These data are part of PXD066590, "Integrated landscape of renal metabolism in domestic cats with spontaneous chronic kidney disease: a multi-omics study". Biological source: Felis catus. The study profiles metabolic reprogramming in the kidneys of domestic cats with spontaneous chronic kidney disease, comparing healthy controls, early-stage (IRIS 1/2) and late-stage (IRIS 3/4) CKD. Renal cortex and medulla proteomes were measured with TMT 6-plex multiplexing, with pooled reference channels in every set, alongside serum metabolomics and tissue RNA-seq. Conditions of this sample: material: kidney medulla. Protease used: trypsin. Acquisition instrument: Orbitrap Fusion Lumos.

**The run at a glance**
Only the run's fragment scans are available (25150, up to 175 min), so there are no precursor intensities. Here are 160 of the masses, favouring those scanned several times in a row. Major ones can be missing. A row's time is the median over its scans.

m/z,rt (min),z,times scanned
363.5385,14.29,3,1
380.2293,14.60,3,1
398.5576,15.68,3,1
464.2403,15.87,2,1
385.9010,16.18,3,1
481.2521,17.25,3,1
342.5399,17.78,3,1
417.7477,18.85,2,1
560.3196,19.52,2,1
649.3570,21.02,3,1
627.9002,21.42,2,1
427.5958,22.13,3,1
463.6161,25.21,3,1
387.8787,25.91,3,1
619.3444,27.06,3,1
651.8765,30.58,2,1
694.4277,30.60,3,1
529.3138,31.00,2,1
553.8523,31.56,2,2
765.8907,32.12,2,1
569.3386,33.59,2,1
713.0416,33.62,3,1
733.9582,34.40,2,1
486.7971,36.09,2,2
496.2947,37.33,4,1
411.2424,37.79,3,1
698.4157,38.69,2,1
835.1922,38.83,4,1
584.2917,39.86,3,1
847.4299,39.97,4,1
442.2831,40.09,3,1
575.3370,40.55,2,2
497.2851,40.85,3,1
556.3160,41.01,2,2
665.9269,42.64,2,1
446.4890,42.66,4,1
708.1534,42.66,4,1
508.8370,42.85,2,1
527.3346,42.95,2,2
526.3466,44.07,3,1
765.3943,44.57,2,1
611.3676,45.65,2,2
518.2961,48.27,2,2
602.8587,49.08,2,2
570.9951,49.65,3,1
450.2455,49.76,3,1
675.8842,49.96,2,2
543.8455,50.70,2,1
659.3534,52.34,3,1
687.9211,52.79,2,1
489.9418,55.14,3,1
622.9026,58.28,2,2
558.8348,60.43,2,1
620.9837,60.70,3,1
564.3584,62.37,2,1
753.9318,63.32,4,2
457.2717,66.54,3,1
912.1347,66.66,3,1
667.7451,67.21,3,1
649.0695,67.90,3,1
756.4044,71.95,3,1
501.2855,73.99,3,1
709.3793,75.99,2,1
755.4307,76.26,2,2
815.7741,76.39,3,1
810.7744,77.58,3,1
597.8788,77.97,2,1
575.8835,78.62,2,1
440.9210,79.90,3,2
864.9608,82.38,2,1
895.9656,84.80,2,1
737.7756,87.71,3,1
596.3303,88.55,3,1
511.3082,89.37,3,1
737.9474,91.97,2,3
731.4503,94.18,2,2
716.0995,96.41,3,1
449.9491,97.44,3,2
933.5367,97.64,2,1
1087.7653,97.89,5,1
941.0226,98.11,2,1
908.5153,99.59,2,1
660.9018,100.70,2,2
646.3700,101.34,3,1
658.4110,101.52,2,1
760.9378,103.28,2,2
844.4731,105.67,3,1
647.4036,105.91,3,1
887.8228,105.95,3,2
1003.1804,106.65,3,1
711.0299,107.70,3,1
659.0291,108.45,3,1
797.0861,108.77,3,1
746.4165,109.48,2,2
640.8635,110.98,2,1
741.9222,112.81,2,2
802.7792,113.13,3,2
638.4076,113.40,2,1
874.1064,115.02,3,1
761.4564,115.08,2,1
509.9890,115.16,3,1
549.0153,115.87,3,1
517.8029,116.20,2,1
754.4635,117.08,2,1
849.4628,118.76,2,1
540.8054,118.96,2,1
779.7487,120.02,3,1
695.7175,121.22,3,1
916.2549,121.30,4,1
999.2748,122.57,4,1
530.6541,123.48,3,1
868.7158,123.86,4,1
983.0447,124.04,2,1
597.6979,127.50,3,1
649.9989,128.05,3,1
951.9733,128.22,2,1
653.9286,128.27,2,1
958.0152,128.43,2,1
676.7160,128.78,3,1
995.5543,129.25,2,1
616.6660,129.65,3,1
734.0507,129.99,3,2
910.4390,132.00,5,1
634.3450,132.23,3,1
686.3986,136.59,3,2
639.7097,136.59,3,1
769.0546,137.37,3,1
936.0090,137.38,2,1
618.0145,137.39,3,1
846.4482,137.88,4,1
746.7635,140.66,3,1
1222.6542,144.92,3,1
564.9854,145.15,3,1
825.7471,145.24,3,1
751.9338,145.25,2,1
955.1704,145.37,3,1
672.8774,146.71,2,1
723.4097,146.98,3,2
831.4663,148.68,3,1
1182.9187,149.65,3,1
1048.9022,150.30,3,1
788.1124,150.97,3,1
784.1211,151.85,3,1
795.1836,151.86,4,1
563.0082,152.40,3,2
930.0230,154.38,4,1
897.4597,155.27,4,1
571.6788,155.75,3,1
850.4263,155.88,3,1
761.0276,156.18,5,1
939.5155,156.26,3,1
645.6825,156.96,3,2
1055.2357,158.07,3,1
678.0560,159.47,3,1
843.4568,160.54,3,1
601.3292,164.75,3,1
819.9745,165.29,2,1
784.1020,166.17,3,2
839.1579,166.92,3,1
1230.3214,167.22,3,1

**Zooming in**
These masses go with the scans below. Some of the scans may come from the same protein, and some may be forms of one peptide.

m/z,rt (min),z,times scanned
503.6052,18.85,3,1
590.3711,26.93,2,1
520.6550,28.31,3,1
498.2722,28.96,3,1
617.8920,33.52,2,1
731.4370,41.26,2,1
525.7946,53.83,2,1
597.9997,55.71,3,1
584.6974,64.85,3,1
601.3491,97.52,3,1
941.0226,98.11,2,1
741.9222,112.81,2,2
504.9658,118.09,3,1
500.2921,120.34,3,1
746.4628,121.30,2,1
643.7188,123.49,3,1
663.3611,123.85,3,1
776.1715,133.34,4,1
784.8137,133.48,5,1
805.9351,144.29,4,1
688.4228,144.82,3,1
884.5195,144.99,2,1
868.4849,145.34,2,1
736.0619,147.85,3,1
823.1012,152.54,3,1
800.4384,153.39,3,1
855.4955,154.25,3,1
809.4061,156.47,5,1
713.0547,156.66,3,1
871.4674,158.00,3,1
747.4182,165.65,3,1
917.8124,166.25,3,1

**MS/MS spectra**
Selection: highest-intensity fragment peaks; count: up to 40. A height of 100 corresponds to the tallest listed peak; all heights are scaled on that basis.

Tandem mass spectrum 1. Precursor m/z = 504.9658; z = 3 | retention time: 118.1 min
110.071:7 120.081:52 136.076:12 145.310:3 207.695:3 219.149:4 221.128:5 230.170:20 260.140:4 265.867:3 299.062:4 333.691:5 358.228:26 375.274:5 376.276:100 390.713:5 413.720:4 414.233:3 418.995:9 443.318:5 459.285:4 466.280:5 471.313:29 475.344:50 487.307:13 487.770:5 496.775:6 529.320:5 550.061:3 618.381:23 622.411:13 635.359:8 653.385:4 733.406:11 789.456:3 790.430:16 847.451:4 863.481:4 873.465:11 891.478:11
Best match: [+229.1629]-QIFN[+0.9840]GTFVK[+229.1629], 0.99
Peak assignments:
120.081  immonium F
230.170  cleaved tag
358.228  b1
376.276  y1
443.318  a2
471.313  b2
475.344  y2
618.381  b3
622.411  y3
733.406  b4
790.430  b5
863.481  a6
873.465  b6-18
891.478  b6

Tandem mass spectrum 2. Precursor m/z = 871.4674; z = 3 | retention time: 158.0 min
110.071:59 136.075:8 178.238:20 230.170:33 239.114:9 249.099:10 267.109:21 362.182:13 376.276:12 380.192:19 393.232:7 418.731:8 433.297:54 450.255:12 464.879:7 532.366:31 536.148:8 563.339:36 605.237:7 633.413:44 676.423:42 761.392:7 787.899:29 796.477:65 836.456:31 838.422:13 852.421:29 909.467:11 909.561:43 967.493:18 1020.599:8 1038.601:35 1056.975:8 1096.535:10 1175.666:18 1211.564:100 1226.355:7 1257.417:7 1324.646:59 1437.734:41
Best match: [+229.1629]-YGIIC[+57.0215]MEDLIHEIYTVGK[+229.1629], 0.99
Peak assignments:
110.071  immonium H
136.075  immonium Y
230.170  cleaved tag
239.114  internal HE-28
249.099  internal HE-18
267.109  internal HE
362.182  internal IHE-18
376.276  y1
380.192  internal IHE
393.232  b1
433.297  y2
450.255  b2
532.366  y3
536.148  internal C[+57.0215]MED
563.339  b3
633.413  y4
676.423  b4
787.899  b11^2+
796.477  y5
836.456  b5
852.421  b12^2+
909.561  y6
967.493  b6
1020.599  y7-18
1038.601  y7
1096.535  b7
1175.666  y8
1211.564  b8
1324.646  b9
1437.734  b10

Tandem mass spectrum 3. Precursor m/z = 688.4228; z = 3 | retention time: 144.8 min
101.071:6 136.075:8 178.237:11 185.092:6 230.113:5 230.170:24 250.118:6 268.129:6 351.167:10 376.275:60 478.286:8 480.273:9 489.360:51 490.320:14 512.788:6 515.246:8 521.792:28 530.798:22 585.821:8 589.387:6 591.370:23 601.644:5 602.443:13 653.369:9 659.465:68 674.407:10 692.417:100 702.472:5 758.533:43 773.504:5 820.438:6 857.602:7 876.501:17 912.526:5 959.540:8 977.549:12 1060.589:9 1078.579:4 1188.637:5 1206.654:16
Best match: [+229.1629]-FTITPSTTQVVGILK[+229.1629], 0.99
Peak assignments:
101.071  immonium Q
185.092  internal PS
230.113  internal TQ
230.170  cleaved tag
376.275  y1
478.286  b2
489.360  y2
515.246  internal PSTTQ
591.370  b3
602.443  y3
659.465  y4
674.407  b4-18
692.417  b4
758.533  y5
857.602  y6
876.501  b6
959.540  b7-18
977.549  b7
1060.589  b8-18
1188.637  b9-18
1206.654  b9

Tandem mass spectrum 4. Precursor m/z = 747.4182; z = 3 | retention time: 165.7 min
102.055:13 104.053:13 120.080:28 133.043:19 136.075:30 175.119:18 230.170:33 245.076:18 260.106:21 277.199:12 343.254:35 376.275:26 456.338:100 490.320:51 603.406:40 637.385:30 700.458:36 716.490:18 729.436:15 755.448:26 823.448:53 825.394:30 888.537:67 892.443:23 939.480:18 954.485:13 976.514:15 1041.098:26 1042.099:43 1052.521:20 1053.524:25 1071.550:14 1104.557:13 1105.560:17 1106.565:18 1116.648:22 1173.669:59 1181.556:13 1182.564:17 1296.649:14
Best match: [+229.1629]-FLILGDIDGLMGEFNK[+229.1629], 0.98
Peak assignments:
102.055  immonium E
104.053  immonium M
120.080  immonium F
230.170  cleaved tag
376.275  y1
490.320  b2
603.406  b3
637.385  y3
716.490  b4
823.448  y5
888.537  b6
954.485  y6
1116.648  b8
1173.669  b9

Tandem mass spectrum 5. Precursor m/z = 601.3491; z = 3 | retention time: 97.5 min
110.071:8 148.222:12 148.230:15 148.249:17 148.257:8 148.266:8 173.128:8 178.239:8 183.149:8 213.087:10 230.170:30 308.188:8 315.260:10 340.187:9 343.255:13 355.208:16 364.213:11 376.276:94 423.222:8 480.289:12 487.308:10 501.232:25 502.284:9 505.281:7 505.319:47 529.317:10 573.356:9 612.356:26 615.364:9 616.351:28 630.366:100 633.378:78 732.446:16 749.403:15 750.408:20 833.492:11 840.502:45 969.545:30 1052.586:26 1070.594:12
Best match: [+229.1629]-IEGTPLETVQEK[+229.1629], 0.99
Peak assignments:
230.170  cleaved tag
308.188  y3-18^2+
315.260  a1
340.187  internal PLE
343.255  b1
376.276  y1
487.308  y2-18
505.319  y2
529.317  b3
612.356  b4-18
615.364  y3-18
616.351  y3-17
630.366  b4
633.378  y3
732.446  y4
833.492  y5
840.502  b6
969.545  b7
1052.586  b8-18
1070.594  b8

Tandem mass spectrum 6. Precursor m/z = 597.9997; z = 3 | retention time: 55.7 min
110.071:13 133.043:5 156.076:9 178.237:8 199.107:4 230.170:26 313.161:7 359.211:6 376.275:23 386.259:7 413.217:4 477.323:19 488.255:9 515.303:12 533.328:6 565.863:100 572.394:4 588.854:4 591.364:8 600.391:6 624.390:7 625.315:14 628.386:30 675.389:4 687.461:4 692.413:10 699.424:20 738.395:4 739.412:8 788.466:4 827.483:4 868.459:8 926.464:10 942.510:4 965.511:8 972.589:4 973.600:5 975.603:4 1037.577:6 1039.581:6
Best match: [+229.1629]-DLGLAQDSATNTK[+229.1629], 0.99
Peak assignments:
230.170  cleaved tag
376.275  y1
477.323  y2
515.303  b3
591.364  y3
600.391  a4
628.386  b4
675.389  y4-17
692.413  y4
699.424  b5
827.483  b6
942.510  b7
965.511  y7

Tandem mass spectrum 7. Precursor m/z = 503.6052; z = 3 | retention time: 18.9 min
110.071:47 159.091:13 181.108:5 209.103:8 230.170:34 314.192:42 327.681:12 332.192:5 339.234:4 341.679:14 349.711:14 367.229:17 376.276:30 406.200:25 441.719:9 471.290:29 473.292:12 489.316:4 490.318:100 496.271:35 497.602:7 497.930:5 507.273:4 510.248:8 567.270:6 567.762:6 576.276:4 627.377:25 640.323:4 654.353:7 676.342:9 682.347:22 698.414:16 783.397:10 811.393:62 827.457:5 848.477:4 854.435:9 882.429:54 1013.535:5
Best match: [+229.1629]-HEWEAHNK[+229.1629], 0.99
Peak assignments:
110.071  immonium H
159.091  immonium W
181.108  internal AH-28
209.103  internal AH
230.170  cleaved tag
314.192  y3^2+
339.234  a1
341.679  b3^2+
349.711  y4^2+
367.229  b1
376.276  y1
406.200  b4^2+
441.719  b5^2+
473.292  y2-17
490.318  y2
496.271  b2
497.602  precursor-18^3+
497.930  precursor-17^3+
507.273  y6^2+
510.248  b6^2+
567.270  b7^2+
627.377  y3
654.353  a3
682.347  b3
698.414  y4
783.397  a4
811.393  b4
827.457  y5
854.435  a5
882.429  b5
1013.535  y6

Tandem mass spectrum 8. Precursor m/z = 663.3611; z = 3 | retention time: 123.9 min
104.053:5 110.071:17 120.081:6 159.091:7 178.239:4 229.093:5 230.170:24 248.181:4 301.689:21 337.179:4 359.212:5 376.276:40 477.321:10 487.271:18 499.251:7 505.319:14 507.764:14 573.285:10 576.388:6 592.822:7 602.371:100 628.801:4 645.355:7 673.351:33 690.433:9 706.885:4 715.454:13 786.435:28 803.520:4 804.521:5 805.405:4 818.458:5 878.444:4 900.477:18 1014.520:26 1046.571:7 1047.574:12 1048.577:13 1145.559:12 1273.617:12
Best match: [+229.1629]-EQWLNNMQIPEK[+229.1629], 0.99
Peak assignments:
104.053  immonium M
159.091  immonium W
229.093  internal NN
230.170  cleaved tag
301.689  y3^2+
359.212  b1
376.276  y1
487.271  b2
505.319  y2
592.822  y8-18^2+
602.371  y3
645.355  a3
673.351  b3
715.454  y4
786.435  b4
900.477  b5
1014.520  b6
1145.559  b7
1273.617  b8
Apparently also in the isolation window: [+229.1629]-FVVDQLDHLNVTK[+229.1629], 3+, precursor 662.72. Ions: y2 477.321, y3 576.388, y4 690.433, y5 803.520, b5 818.458, b7 1046.571

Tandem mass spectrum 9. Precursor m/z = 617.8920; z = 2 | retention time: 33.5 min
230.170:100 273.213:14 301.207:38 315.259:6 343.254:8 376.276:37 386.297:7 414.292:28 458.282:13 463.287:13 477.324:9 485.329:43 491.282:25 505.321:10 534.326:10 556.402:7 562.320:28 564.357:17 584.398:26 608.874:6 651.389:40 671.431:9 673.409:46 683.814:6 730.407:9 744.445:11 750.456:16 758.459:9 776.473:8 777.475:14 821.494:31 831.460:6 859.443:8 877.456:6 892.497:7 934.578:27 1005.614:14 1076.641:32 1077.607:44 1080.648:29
Best match: [+229.1629]-ALAVSSTK[+229.1629], 0.99
Peak assignments:
230.170  cleaved tag
273.213  a1
301.207  b1
376.276  y1
386.297  a2
414.292  b2
477.324  y2
485.329  b3
556.402  a4
564.357  y3
584.398  b4
651.389  y4
671.431  b5
750.456  y5
758.459  b6
821.494  y6
934.578  y7

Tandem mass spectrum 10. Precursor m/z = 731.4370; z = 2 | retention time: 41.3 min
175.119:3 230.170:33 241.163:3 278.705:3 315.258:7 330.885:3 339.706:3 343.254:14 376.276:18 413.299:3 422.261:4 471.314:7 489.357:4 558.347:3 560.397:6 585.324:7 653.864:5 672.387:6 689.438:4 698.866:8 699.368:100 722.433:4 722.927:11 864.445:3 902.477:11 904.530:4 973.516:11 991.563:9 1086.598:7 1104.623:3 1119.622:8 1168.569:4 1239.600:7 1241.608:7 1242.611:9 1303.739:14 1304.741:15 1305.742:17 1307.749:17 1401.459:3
Best match: [+229.1629]-LQSNTEALK[+229.1629], 0.99
Peak assignments:
230.170  cleaved tag
315.258  a1
343.254  b1
376.276  y1
471.314  b2
489.357  y2
558.347  b3
560.397  y3
672.387  b4
689.438  y4
722.433  precursor-18^2+
722.927  precursor-17^2+
902.477  b6
904.530  y6
973.516  b7
991.563  y7
1086.598  b8
1119.622  y8

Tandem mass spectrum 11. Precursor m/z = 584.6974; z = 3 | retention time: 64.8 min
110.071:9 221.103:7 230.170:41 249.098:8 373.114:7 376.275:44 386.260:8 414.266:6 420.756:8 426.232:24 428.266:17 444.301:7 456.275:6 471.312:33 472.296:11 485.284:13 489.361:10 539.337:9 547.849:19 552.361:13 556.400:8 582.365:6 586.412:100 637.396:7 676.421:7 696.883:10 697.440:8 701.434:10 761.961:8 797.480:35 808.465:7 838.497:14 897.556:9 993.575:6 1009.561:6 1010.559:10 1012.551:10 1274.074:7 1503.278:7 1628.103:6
Best match: [+229.1629]-EILNRPVDPIK[+229.1629], 0.99
Peak assignments:
230.170  cleaved tag
376.275  y1
428.266  b5^2+
444.301  a2
472.296  b2
489.361  y2
586.412  y3
697.440  y10^2+
701.434  y4
838.497  b5-17
897.556  y6

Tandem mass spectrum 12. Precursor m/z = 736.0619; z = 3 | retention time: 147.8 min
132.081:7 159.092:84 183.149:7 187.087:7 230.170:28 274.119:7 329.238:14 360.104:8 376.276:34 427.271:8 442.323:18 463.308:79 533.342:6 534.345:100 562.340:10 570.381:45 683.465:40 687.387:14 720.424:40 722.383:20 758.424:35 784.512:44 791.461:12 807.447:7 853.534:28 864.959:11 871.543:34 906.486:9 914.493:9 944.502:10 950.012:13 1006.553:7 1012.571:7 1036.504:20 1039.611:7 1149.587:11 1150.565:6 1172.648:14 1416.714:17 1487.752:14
Best match: [+229.1629]-ASVAEAWLLGQEPYLSSR, 0.90
Peak assignments:
159.092  immonium W
230.170  cleaved tag
687.387  b5
722.383  y6
758.424  b6
944.502  b7
1036.504  y9
1149.587  y10

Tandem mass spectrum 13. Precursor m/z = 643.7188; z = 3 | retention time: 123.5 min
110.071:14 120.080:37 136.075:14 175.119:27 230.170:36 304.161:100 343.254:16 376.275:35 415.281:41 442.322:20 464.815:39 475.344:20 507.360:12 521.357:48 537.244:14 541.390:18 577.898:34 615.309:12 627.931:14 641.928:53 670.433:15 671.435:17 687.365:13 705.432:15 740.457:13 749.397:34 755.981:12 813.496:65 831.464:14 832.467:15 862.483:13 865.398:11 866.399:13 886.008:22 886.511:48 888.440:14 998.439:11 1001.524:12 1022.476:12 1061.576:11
Best match: [+229.1629]-LK[+229.1629]EVLLQVEDER, 0.99
Peak assignments:
175.119  y1
230.170  cleaved tag
304.161  y2
343.254  b1
415.281  b3^2+
464.815  b4^2+
521.357  b5^2+
577.898  b6^2+
641.928  b7^2+
755.981  b9^2+
813.496  b10^2+
888.440  y7
1001.524  y8

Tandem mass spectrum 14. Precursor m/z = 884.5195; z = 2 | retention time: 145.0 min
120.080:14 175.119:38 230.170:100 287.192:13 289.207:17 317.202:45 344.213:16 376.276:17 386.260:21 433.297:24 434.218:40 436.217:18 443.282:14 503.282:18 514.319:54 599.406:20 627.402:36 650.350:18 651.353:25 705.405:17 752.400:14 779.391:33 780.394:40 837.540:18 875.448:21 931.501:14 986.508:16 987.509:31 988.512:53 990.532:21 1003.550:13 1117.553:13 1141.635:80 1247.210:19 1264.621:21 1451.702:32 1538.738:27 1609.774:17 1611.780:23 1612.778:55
Best match: [+229.1629]-GVQIPLPEGINFVR, 0.99
Peak assignments:
120.080  immonium F
175.119  y1
230.170  cleaved tag
287.192  b1
386.260  b2
514.319  b3
599.406  a4
627.402  b4
705.405  y6
837.540  b6
931.501  y8
1141.635  y10

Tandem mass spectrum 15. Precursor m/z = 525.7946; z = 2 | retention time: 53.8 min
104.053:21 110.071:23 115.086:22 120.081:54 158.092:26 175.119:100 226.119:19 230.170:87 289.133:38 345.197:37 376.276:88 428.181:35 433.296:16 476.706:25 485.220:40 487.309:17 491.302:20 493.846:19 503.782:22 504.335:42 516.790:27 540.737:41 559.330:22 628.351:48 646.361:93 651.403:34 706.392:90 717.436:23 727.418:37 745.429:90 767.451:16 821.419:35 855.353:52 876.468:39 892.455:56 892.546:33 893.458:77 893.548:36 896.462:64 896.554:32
Best match: [+229.1629]-DLTSVMR, 0.99
Peak assignments:
104.053  immonium M
158.092  y1-17
175.119  y1
230.170  cleaved tag
289.133  y2-17
345.197  b1
516.790  precursor-18^2+
559.330  b3
628.351  b4-18
646.361  b4
706.392  y6
717.436  a5
727.418  b5-18
745.429  b5
876.468  b6

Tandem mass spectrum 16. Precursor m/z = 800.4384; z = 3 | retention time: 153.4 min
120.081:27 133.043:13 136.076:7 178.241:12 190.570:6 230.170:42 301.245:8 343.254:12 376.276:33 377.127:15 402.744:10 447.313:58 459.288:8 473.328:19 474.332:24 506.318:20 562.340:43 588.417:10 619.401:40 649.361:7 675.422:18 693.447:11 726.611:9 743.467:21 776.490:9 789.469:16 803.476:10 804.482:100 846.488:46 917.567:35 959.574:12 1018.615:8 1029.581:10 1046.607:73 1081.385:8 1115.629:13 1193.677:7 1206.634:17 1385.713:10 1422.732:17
Best match: [+229.1629]-IYLGQLEC[+57.0215]FSLGNLDAK[+229.1629], 0.99
Peak assignments:
120.081  immonium F
133.043  immonium C(cam)
136.076  immonium Y
230.170  cleaved tag
343.254  b1
376.276  y1
447.313  y2
506.318  b2
562.340  y3
619.401  b3
675.422  y4
776.490  a5
789.469  y5
804.482  b5
846.488  y6
917.567  b6
959.574  y7
1018.615  a7
1029.581  b7-17
1046.607  b7
1193.677  y9
1206.634  b8
1422.732  b10-18

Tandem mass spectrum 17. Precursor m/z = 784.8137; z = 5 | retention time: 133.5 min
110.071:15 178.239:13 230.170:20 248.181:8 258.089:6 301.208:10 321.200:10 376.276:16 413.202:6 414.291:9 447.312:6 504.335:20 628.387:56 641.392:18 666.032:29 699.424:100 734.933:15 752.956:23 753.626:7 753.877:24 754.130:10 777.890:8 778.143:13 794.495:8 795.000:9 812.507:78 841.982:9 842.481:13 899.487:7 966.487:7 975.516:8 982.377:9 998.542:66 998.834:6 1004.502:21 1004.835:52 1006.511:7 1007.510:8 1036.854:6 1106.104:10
Best match: [+229.1629]-AIVDALPPPC[+57.0215]ESAC[+57.0215]TIPTDVDK[+229.1629]WFHHQK[+229.1629], 0.90
Peak assignments:
110.071  immonium H
230.170  cleaved tag
258.089  internal PC[+57.0215]
301.208  b1
321.200  y3^2+
376.276  y1
413.202  internal PTDV
414.291  b2
504.335  y2
628.387  b4
641.392  y3
666.032  y12^3+
699.424  b5
734.933  y7^2+
794.495  b6-18
812.507  b6
841.982  y9^2+
842.481  y9^2+ isotope
899.487  y10^2+
998.542  y12^2+
1004.502  y21^3+
1004.835  y21^3+ isotope
1036.854  y22^3+

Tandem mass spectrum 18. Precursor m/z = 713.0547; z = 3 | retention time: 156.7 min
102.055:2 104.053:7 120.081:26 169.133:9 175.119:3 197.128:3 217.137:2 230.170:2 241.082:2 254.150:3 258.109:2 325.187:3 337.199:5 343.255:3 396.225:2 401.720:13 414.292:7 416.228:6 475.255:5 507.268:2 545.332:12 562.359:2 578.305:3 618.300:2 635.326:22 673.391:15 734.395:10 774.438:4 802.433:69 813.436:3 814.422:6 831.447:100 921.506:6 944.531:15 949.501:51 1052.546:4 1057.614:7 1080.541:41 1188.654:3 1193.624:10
Best match: [+229.1629]-LAMQEFMILPVGAANFR, 0.99
Peak assignments:
102.055  immonium E
104.053  immonium M
120.081  immonium F
169.133  internal PV-28
175.119  y1
197.128  internal PV
230.170  cleaved tag
254.150  internal PVG
258.109  internal QE
325.187  internal PVGA
343.255  b1
396.225  internal PVGAA
414.292  b2
416.228  y8^2+
507.268  y4
545.332  b3
578.305  y5
618.300  y6-17
635.326  y6
673.391  b4
734.395  y7
774.438  a5
802.433  b5
814.422  y8-17
831.447  y8
921.506  a6
944.531  y9
949.501  b6
1052.546  a7
1057.614  y10
1080.541  b7
1188.654  y11
1193.624  b8

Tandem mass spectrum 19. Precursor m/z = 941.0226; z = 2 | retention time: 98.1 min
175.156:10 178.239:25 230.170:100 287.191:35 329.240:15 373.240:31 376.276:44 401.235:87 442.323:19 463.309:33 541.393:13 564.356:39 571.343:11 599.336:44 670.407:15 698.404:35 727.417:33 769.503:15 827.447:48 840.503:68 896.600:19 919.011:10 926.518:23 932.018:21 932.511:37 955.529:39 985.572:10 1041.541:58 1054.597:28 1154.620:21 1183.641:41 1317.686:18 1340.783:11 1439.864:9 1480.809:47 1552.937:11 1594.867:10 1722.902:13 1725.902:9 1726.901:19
Best match: [+229.1629]-GNPTVEVDLYTSK[+229.1629], 0.99
Peak assignments:
230.170  cleaved tag
287.191  b1
373.240  a2
376.276  y1
401.235  b2
463.309  y2
564.356  y3
571.343  a4
599.336  b4
670.407  a5
698.404  b5
727.417  y4
827.447  b6
840.503  y5
926.518  b7
932.018  precursor-18^2+
932.511  precursor-17^2+
955.529  y6
1041.541  b8
1054.597  y7
1154.620  b9
1183.641  y8
1317.686  b10
1480.809  y11
1594.867  y12

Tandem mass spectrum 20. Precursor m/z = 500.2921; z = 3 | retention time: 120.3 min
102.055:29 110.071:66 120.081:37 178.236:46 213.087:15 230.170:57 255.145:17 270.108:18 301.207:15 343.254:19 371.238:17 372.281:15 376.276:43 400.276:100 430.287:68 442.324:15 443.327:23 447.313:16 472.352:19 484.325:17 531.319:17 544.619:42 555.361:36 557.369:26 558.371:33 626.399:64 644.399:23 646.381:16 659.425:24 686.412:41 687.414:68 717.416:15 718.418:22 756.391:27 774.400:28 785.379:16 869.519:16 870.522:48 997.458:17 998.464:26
Best match: [+229.1629]-SIPC[+57.0215]SVAALVPR, 0.98
Peak assignments:
230.170  cleaved tag
255.145  y2-17
371.238  y3
430.287  b2
484.325  y4
555.361  y5
626.399  y6
756.391  b5-18
774.400  b5

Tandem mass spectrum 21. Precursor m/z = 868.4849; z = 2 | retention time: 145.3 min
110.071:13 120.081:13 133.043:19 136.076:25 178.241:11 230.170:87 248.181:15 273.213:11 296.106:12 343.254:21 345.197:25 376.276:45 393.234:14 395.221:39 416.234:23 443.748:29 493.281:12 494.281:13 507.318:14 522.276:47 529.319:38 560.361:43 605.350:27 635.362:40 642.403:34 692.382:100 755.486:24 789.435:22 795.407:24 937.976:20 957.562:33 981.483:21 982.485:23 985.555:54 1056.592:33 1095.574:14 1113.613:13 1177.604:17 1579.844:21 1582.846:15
Best match: [+229.1629]-DALLLWC[+57.0215]QMK[+229.1629], 0.99
Peak assignments:
133.043  immonium C(cam)
230.170  cleaved tag
345.197  b1
376.276  y1
416.234  b2
507.318  y2
529.319  b3
642.403  b4
755.486  b5
795.407  y4
981.483  y5
982.485  y5 isotope

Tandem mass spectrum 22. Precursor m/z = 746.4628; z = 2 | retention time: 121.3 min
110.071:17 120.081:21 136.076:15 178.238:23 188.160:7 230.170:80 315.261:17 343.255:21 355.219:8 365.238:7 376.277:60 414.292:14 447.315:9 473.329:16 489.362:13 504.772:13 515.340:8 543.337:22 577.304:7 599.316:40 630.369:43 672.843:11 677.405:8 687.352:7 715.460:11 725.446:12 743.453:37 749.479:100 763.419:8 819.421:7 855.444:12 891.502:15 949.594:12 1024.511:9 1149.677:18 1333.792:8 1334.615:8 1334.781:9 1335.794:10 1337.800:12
Best match: [+229.1629]-IAESIPYLK[+229.1629], 0.99
Peak assignments:
136.076  immonium Y
230.170  cleaved tag
315.261  a1
343.255  b1
376.277  y1
414.292  b2
489.362  y2
515.340  a3
543.337  b3
630.369  b4
715.460  a5
725.446  b5-18
743.453  b5
749.479  y4
949.594  y6
1149.677  y8

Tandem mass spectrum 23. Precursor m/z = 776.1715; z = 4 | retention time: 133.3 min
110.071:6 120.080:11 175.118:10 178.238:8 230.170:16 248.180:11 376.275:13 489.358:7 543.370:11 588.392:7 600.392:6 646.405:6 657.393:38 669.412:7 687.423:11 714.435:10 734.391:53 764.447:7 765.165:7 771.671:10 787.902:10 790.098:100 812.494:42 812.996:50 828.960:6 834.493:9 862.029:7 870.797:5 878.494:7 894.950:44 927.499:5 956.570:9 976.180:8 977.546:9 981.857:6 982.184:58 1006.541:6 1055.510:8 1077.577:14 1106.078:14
Best match: [+229.1629]-EIFDSRGNPTVEVDLYTSK[+229.1629]GLFR, 0.90
Peak assignments:
120.080  immonium F
175.118  y1
230.170  cleaved tag
657.393  y9^2+
734.391  b4
771.671  precursor-18^4+
787.902  b12^2+
790.098  y19^3+
828.960  y12^2+
870.797  b19^3+
878.494  y13^2+
894.950  b14^2+
927.499  b21^3+
977.546  y15^2+

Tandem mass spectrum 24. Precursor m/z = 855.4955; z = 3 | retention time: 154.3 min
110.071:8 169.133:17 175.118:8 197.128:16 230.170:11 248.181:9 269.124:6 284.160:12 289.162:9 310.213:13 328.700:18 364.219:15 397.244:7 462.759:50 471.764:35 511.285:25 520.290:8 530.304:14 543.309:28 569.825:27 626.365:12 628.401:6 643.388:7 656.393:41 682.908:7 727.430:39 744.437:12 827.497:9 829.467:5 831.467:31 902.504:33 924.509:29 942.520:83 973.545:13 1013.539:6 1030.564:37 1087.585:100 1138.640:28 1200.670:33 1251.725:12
Best match: [+229.1629]-NAQIAQSPVLLLGGAASTLLQNR, 0.99
Peak assignments:
169.133  internal PV-28
175.118  y1
197.128  internal PV
230.170  cleaved tag
284.160  internal SPV
289.162  y2
310.213  internal PVL
397.244  internal SPVL
530.304  y4
543.309  b3
626.365  y5-17
628.401  a4
643.388  y5
656.393  b4
727.430  b5
744.437  y6
831.467  y7
902.504  y8
924.509  b7-18
942.520  b7
973.545  y9
1013.539  y10-17
1030.564  y10
1087.585  y11
1138.640  b9
1200.670  y12
1251.725  b10

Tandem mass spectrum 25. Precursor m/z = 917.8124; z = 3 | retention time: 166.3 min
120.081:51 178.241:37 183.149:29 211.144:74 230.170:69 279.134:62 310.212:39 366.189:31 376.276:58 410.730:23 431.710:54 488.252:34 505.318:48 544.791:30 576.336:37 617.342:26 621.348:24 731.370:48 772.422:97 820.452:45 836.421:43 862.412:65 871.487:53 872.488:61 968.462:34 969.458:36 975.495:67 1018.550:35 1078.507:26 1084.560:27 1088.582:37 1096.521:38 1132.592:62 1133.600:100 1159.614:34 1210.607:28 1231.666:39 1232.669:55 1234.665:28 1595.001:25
Best match: [+229.1629]-IC[+57.0215]NNMLLAISM[+15.9949]IGTAEAMNLGIR, 0.85; else something else, 0.15
Peak assignments:
230.170  cleaved tag
731.370  b4
862.412  b5
975.495  b6
1088.582  b7
1159.614  b8

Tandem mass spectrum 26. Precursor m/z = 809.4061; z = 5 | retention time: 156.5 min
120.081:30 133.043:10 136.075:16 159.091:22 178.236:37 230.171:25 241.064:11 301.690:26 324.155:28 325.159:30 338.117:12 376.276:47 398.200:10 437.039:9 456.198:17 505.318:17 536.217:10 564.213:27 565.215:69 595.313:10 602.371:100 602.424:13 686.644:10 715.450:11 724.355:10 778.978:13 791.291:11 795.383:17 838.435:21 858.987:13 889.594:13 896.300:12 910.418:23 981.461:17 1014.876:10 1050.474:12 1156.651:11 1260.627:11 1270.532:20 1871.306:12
Best match: [+229.1629]-MFSEADAC[+57.0215]ELWIDEK[+229.1629]EQWLNNMQIPEK[+229.1629] isolated at M+1, 0.90
Peak assignments:
120.081  immonium F
133.043  immonium C(cam)
159.091  immonium W
230.171  cleaved tag
301.690  y3^2+
376.276  y1
505.318  y2
595.313  b3
602.371  y3
715.450  y4
724.355  b4
795.383  b5
910.418  b6
981.461  b7
1270.532  b9

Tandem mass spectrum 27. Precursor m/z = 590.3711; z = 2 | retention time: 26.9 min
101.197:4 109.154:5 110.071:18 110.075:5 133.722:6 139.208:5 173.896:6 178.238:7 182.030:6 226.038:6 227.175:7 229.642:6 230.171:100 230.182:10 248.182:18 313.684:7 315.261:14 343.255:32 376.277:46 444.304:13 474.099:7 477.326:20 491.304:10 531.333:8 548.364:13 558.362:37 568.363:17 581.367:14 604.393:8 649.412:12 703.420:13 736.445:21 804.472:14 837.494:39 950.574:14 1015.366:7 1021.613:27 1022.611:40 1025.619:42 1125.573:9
Best match: [+229.1629]-LTSTATK[+229.1629], 0.99
Peak assignments:
230.171  cleaved tag
315.261  a1
343.255  b1
376.277  y1
444.304  b2
477.326  y2
531.333  b3
548.364  y3
581.367  precursor-18^2+
649.412  y4
703.420  b5
736.445  y5
804.472  b6
837.494  y6

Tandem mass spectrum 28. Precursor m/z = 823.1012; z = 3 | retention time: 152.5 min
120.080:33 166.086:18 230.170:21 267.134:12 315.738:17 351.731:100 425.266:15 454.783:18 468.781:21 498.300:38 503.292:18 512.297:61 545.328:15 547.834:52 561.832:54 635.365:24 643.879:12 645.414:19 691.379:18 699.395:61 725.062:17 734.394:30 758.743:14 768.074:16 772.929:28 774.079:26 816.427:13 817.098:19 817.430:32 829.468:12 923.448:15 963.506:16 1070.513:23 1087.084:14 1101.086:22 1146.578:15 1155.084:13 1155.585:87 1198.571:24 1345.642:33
Best match: [+229.1629]-K[+229.1629]DFSSVFQFLREEETF, 0.99
Peak assignments:
120.080  immonium F
166.086  y1
230.170  cleaved tag
267.134  y2
351.731  b2^2+
425.266  b3^2+
468.781  b4^2+
503.292  b5-18^2+
512.297  b5^2+
561.832  b6^2+
635.365  b7^2+
699.395  b8^2+
772.929  b9^2+
817.098  precursor-18^3+
817.430  precursor-17^3+
829.468  b10^2+
923.448  y7
1070.513  y8
1101.086  b14^2+
1198.571  y9
1345.642  y10

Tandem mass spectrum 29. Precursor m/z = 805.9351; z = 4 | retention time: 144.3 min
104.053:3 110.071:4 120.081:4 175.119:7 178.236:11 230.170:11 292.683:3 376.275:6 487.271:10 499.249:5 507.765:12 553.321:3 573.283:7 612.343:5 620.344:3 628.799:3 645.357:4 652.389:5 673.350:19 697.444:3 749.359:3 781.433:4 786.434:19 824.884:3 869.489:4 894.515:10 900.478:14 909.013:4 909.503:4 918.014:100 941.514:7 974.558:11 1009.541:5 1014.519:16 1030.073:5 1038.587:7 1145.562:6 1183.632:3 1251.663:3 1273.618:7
Against scan 8, the neutral mass is about 1232.65 Da heavier. Shared peaks include scan 8's b2, b3, b4, b5, b6, b7 and b8. Shifted by that mass, divided by the ion's charge: scan 8's y3^2+ to 918.014 (y13^2+ here).
Best match: [+229.1629]-EQWLNNMQIPEK[+229.1629]LEDLEVIQHR, 0.99
Peak assignments:
104.053  immonium M
110.071  immonium H
175.119  y1
230.170  cleaved tag
487.271  b2
553.321  y4
612.343  y13^3+
645.357  a3
652.389  y5
673.350  b3
697.444  internal IPEK[+229.1629]
781.433  y6
786.434  b4
869.489  y12^2+
894.515  y7
900.478  b5
909.013  y13-18^2+
909.503  y13-17^2+
918.014  y13^2+
941.514  internal PEK[+229.1629]LED
974.558  y14^2+
1009.541  y8
1014.519  b6
1030.073  y15-17^2+
1038.587  y15^2+
1145.562  b7
1251.663  y10
1273.618  b8

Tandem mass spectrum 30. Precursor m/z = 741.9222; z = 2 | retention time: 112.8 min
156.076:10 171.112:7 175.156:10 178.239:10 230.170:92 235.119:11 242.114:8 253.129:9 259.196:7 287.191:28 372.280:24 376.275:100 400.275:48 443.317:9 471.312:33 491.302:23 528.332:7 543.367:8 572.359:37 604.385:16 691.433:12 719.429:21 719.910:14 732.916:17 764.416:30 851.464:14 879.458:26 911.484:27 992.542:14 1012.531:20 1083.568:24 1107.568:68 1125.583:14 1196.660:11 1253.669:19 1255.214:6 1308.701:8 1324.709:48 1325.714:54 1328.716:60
Best match: [+229.1629]-GLATFC[+57.0215]LDK[+229.1629], 0.99
Peak assignments:
230.170  cleaved tag
259.196  a1
287.191  b1
372.280  a2
376.275  y1
400.275  b2
443.317  a3
471.312  b3
491.302  y2
572.359  b4
604.385  y3
691.433  a5
719.429  b5
732.916  precursor-18^2+
764.416  y4
851.464  a6
879.458  b6
911.484  y5
992.542  b7
1012.531  y6
1083.568  y7
1107.568  b8
1196.660  y8

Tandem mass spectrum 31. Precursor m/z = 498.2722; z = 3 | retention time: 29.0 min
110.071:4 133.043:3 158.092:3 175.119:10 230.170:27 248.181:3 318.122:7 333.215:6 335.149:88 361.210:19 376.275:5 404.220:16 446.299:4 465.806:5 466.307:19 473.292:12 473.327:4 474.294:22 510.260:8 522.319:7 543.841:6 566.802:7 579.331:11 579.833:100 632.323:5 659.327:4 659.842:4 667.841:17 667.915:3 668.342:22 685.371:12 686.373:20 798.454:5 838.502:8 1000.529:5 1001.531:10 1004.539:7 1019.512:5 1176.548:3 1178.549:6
Best match: [+229.1629]-MLPDK[+229.1629]DC[+57.0215]R, 0.99
Peak assignments:
133.043  immonium C(cam)
158.092  y1-17
175.119  y1
230.170  cleaved tag
318.122  y2-17
333.215  a1
335.149  y2
361.210  b1
404.220  y4^2+
446.299  a2
473.292  internal DK[+229.1629]
474.294  b2
510.260  y6^2+
522.319  b5^2+
566.802  y7^2+
579.833  b6^2+
659.842  b7^2+
685.371  internal PDK[+229.1629]D
686.373  b4
1019.512  y6

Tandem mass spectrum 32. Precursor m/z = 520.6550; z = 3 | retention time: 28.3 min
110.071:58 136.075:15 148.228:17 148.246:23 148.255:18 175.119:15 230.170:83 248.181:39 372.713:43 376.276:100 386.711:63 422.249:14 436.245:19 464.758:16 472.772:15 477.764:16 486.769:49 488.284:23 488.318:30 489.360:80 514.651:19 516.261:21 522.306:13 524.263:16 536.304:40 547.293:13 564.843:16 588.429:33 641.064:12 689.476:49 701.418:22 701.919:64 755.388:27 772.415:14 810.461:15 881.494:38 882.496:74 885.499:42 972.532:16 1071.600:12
Best match: [+229.1629]-REQEVTVLK[+229.1629], 0.99
Peak assignments:
230.170  cleaved tag
376.276  y1
386.711  b4^2+
436.245  b5^2+
477.764  b6-18^2+
486.769  b6^2+
489.360  y2
514.651  precursor-18^3+
536.304  b7^2+
588.429  y3
689.476  y4
755.388  b4-17
772.415  b4
972.532  b6
1071.600  b7

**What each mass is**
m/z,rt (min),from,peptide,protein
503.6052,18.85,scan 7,[+229.1629]-HEWEAHNK[+229.1629],SPTBN1
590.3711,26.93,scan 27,[+229.1629]-LTSTATK[+229.1629],P4HA1
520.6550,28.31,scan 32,[+229.1629]-REQEVTVLK[+229.1629],MYH11
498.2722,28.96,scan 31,[+229.1629]-MLPDK[+229.1629]DC[+57.0215]R,MANF
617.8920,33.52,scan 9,[+229.1629]-ALAVSSTK[+229.1629],OXSM
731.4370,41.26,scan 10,[+229.1629]-LQSNTEALK[+229.1629],MYOF
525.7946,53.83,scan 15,[+229.1629]-DLTSVMR,SPTBN1
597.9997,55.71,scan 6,[+229.1629]-DLGLAQDSATNTK[+229.1629],HIBADH
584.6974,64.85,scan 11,[+229.1629]-EILNRPVDPIK[+229.1629],SUPV3L1
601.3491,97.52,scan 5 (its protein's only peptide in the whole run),[+229.1629]-IEGTPLETVQEK[+229.1629],NDUFB3 (rests on one peptide)
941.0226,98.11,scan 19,[+229.1629]-GNPTVEVDLYTSK[+229.1629],ENO1
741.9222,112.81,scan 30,[+229.1629]-GLATFC[+57.0215]LDK[+229.1629],PGRMC2
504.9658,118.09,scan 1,[+229.1629]-QIFN[+0.9840]GTFVK[+229.1629],RPL7
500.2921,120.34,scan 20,[+229.1629]-SIPC[+57.0215]SVAALVPR,OXSM
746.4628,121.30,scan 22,[+229.1629]-IAESIPYLK[+229.1629],ASPH
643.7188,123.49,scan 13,[+229.1629]-LK[+229.1629]EVLLQVEDER,MYH11
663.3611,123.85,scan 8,[+229.1629]-EQWLNNMQIPEK[+229.1629],SPTBN1
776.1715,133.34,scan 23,[+229.1629]-EIFDSRGNPTVEVDLYTSK[+229.1629]GLFR,ENO1
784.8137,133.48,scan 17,[+229.1629]-AIVDALPPPC[+57.0215]ESAC[+57.0215]TIPTDVDK[+229.1629]WFHHQK[+229.1629],PPA1
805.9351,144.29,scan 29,[+229.1629]-EQWLNNMQIPEK[+229.1629]LEDLEVIQHR,SPTBN1
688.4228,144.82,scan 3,[+229.1629]-FTITPSTTQVVGILK[+229.1629],CAPZA2
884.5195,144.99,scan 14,[+229.1629]-GVQIPLPEGINFVR,PLTP
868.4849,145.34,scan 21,[+229.1629]-DALLLWC[+57.0215]QMK[+229.1629],SPTBN1
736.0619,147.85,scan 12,[+229.1629]-ASVAEAWLLGQEPYLSSR,SPTBN1
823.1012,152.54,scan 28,[+229.1629]-K[+229.1629]DFSSVFQFLREEETF,HIBADH
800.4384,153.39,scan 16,[+229.1629]-IYLGQLEC[+57.0215]FSLGNLDAK[+229.1629],GMDS
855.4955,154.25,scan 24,[+229.1629]-NAQIAQSPVLLLGGAASTLLQNR,ILVBL
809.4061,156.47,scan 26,[+229.1629]-MFSEADAC[+57.0215]ELWIDEK[+229.1629]EQWLNNMQIPEK[+229.1629] isolated at M+1,SPTBN1
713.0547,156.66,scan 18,[+229.1629]-LAMQEFMILPVGAANFR,ENO1
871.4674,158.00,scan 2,[+229.1629]-YGIIC[+57.0215]MEDLIHEIYTVGK[+229.1629],RPL7
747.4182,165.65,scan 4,[+229.1629]-FLILGDIDGLMGEFNK[+229.1629],NUP107
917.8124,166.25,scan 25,[+229.1629]-IC[+57.0215]NNMLLAISM[+15.9949]IGTAEAMNLGIR,HIBADH

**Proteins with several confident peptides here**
- Scans 1 and 2: 2 peptides of Large ribosomal subunit protein uL30 (RPL7, A0ABI7W764). These scans cover residues 120-128 and 186-203 of its 252 residues.
- Scans 6, 25 and 28: 3 peptides of 3-hydroxyisobutyrate dehydrogenase (HIBADH, A0ABI7XB76). These scans cover residues 210-232, 285-297 and 321-336 of its 336 residues.
- Scans 7, 8, 12, 15, 21, 26 and 29: 7 peptides of Spectrin beta chain (SPTBN1, A0ABI7VRP5). These scans cover residues 164-173, 656-662, 841-877, 2013-2030 and 2195-2202 of its 2351 residues.
- Scans 9 and 20: 2 peptides of 3-oxoacyl-[acyl-carrier-protein] synthase, mitochondrial (OXSM, A0ABI7X152). These scans cover residues 84-95 and 374-381 of its 460 residues.
- Scans 13 and 32: 2 peptides of Myosin heavy chain 11 (MYH11, A0ABI7XPR3). These scans cover residues 1172-1180 and 1851-1862 of its 1972 residues.
- Scans 18, 19 and 23: 3 peptides of phosphopyruvate hydratase (ENO1, A0ABI8AHC4). These scans cover residues 10-32 and 163-179 of its 438 residues.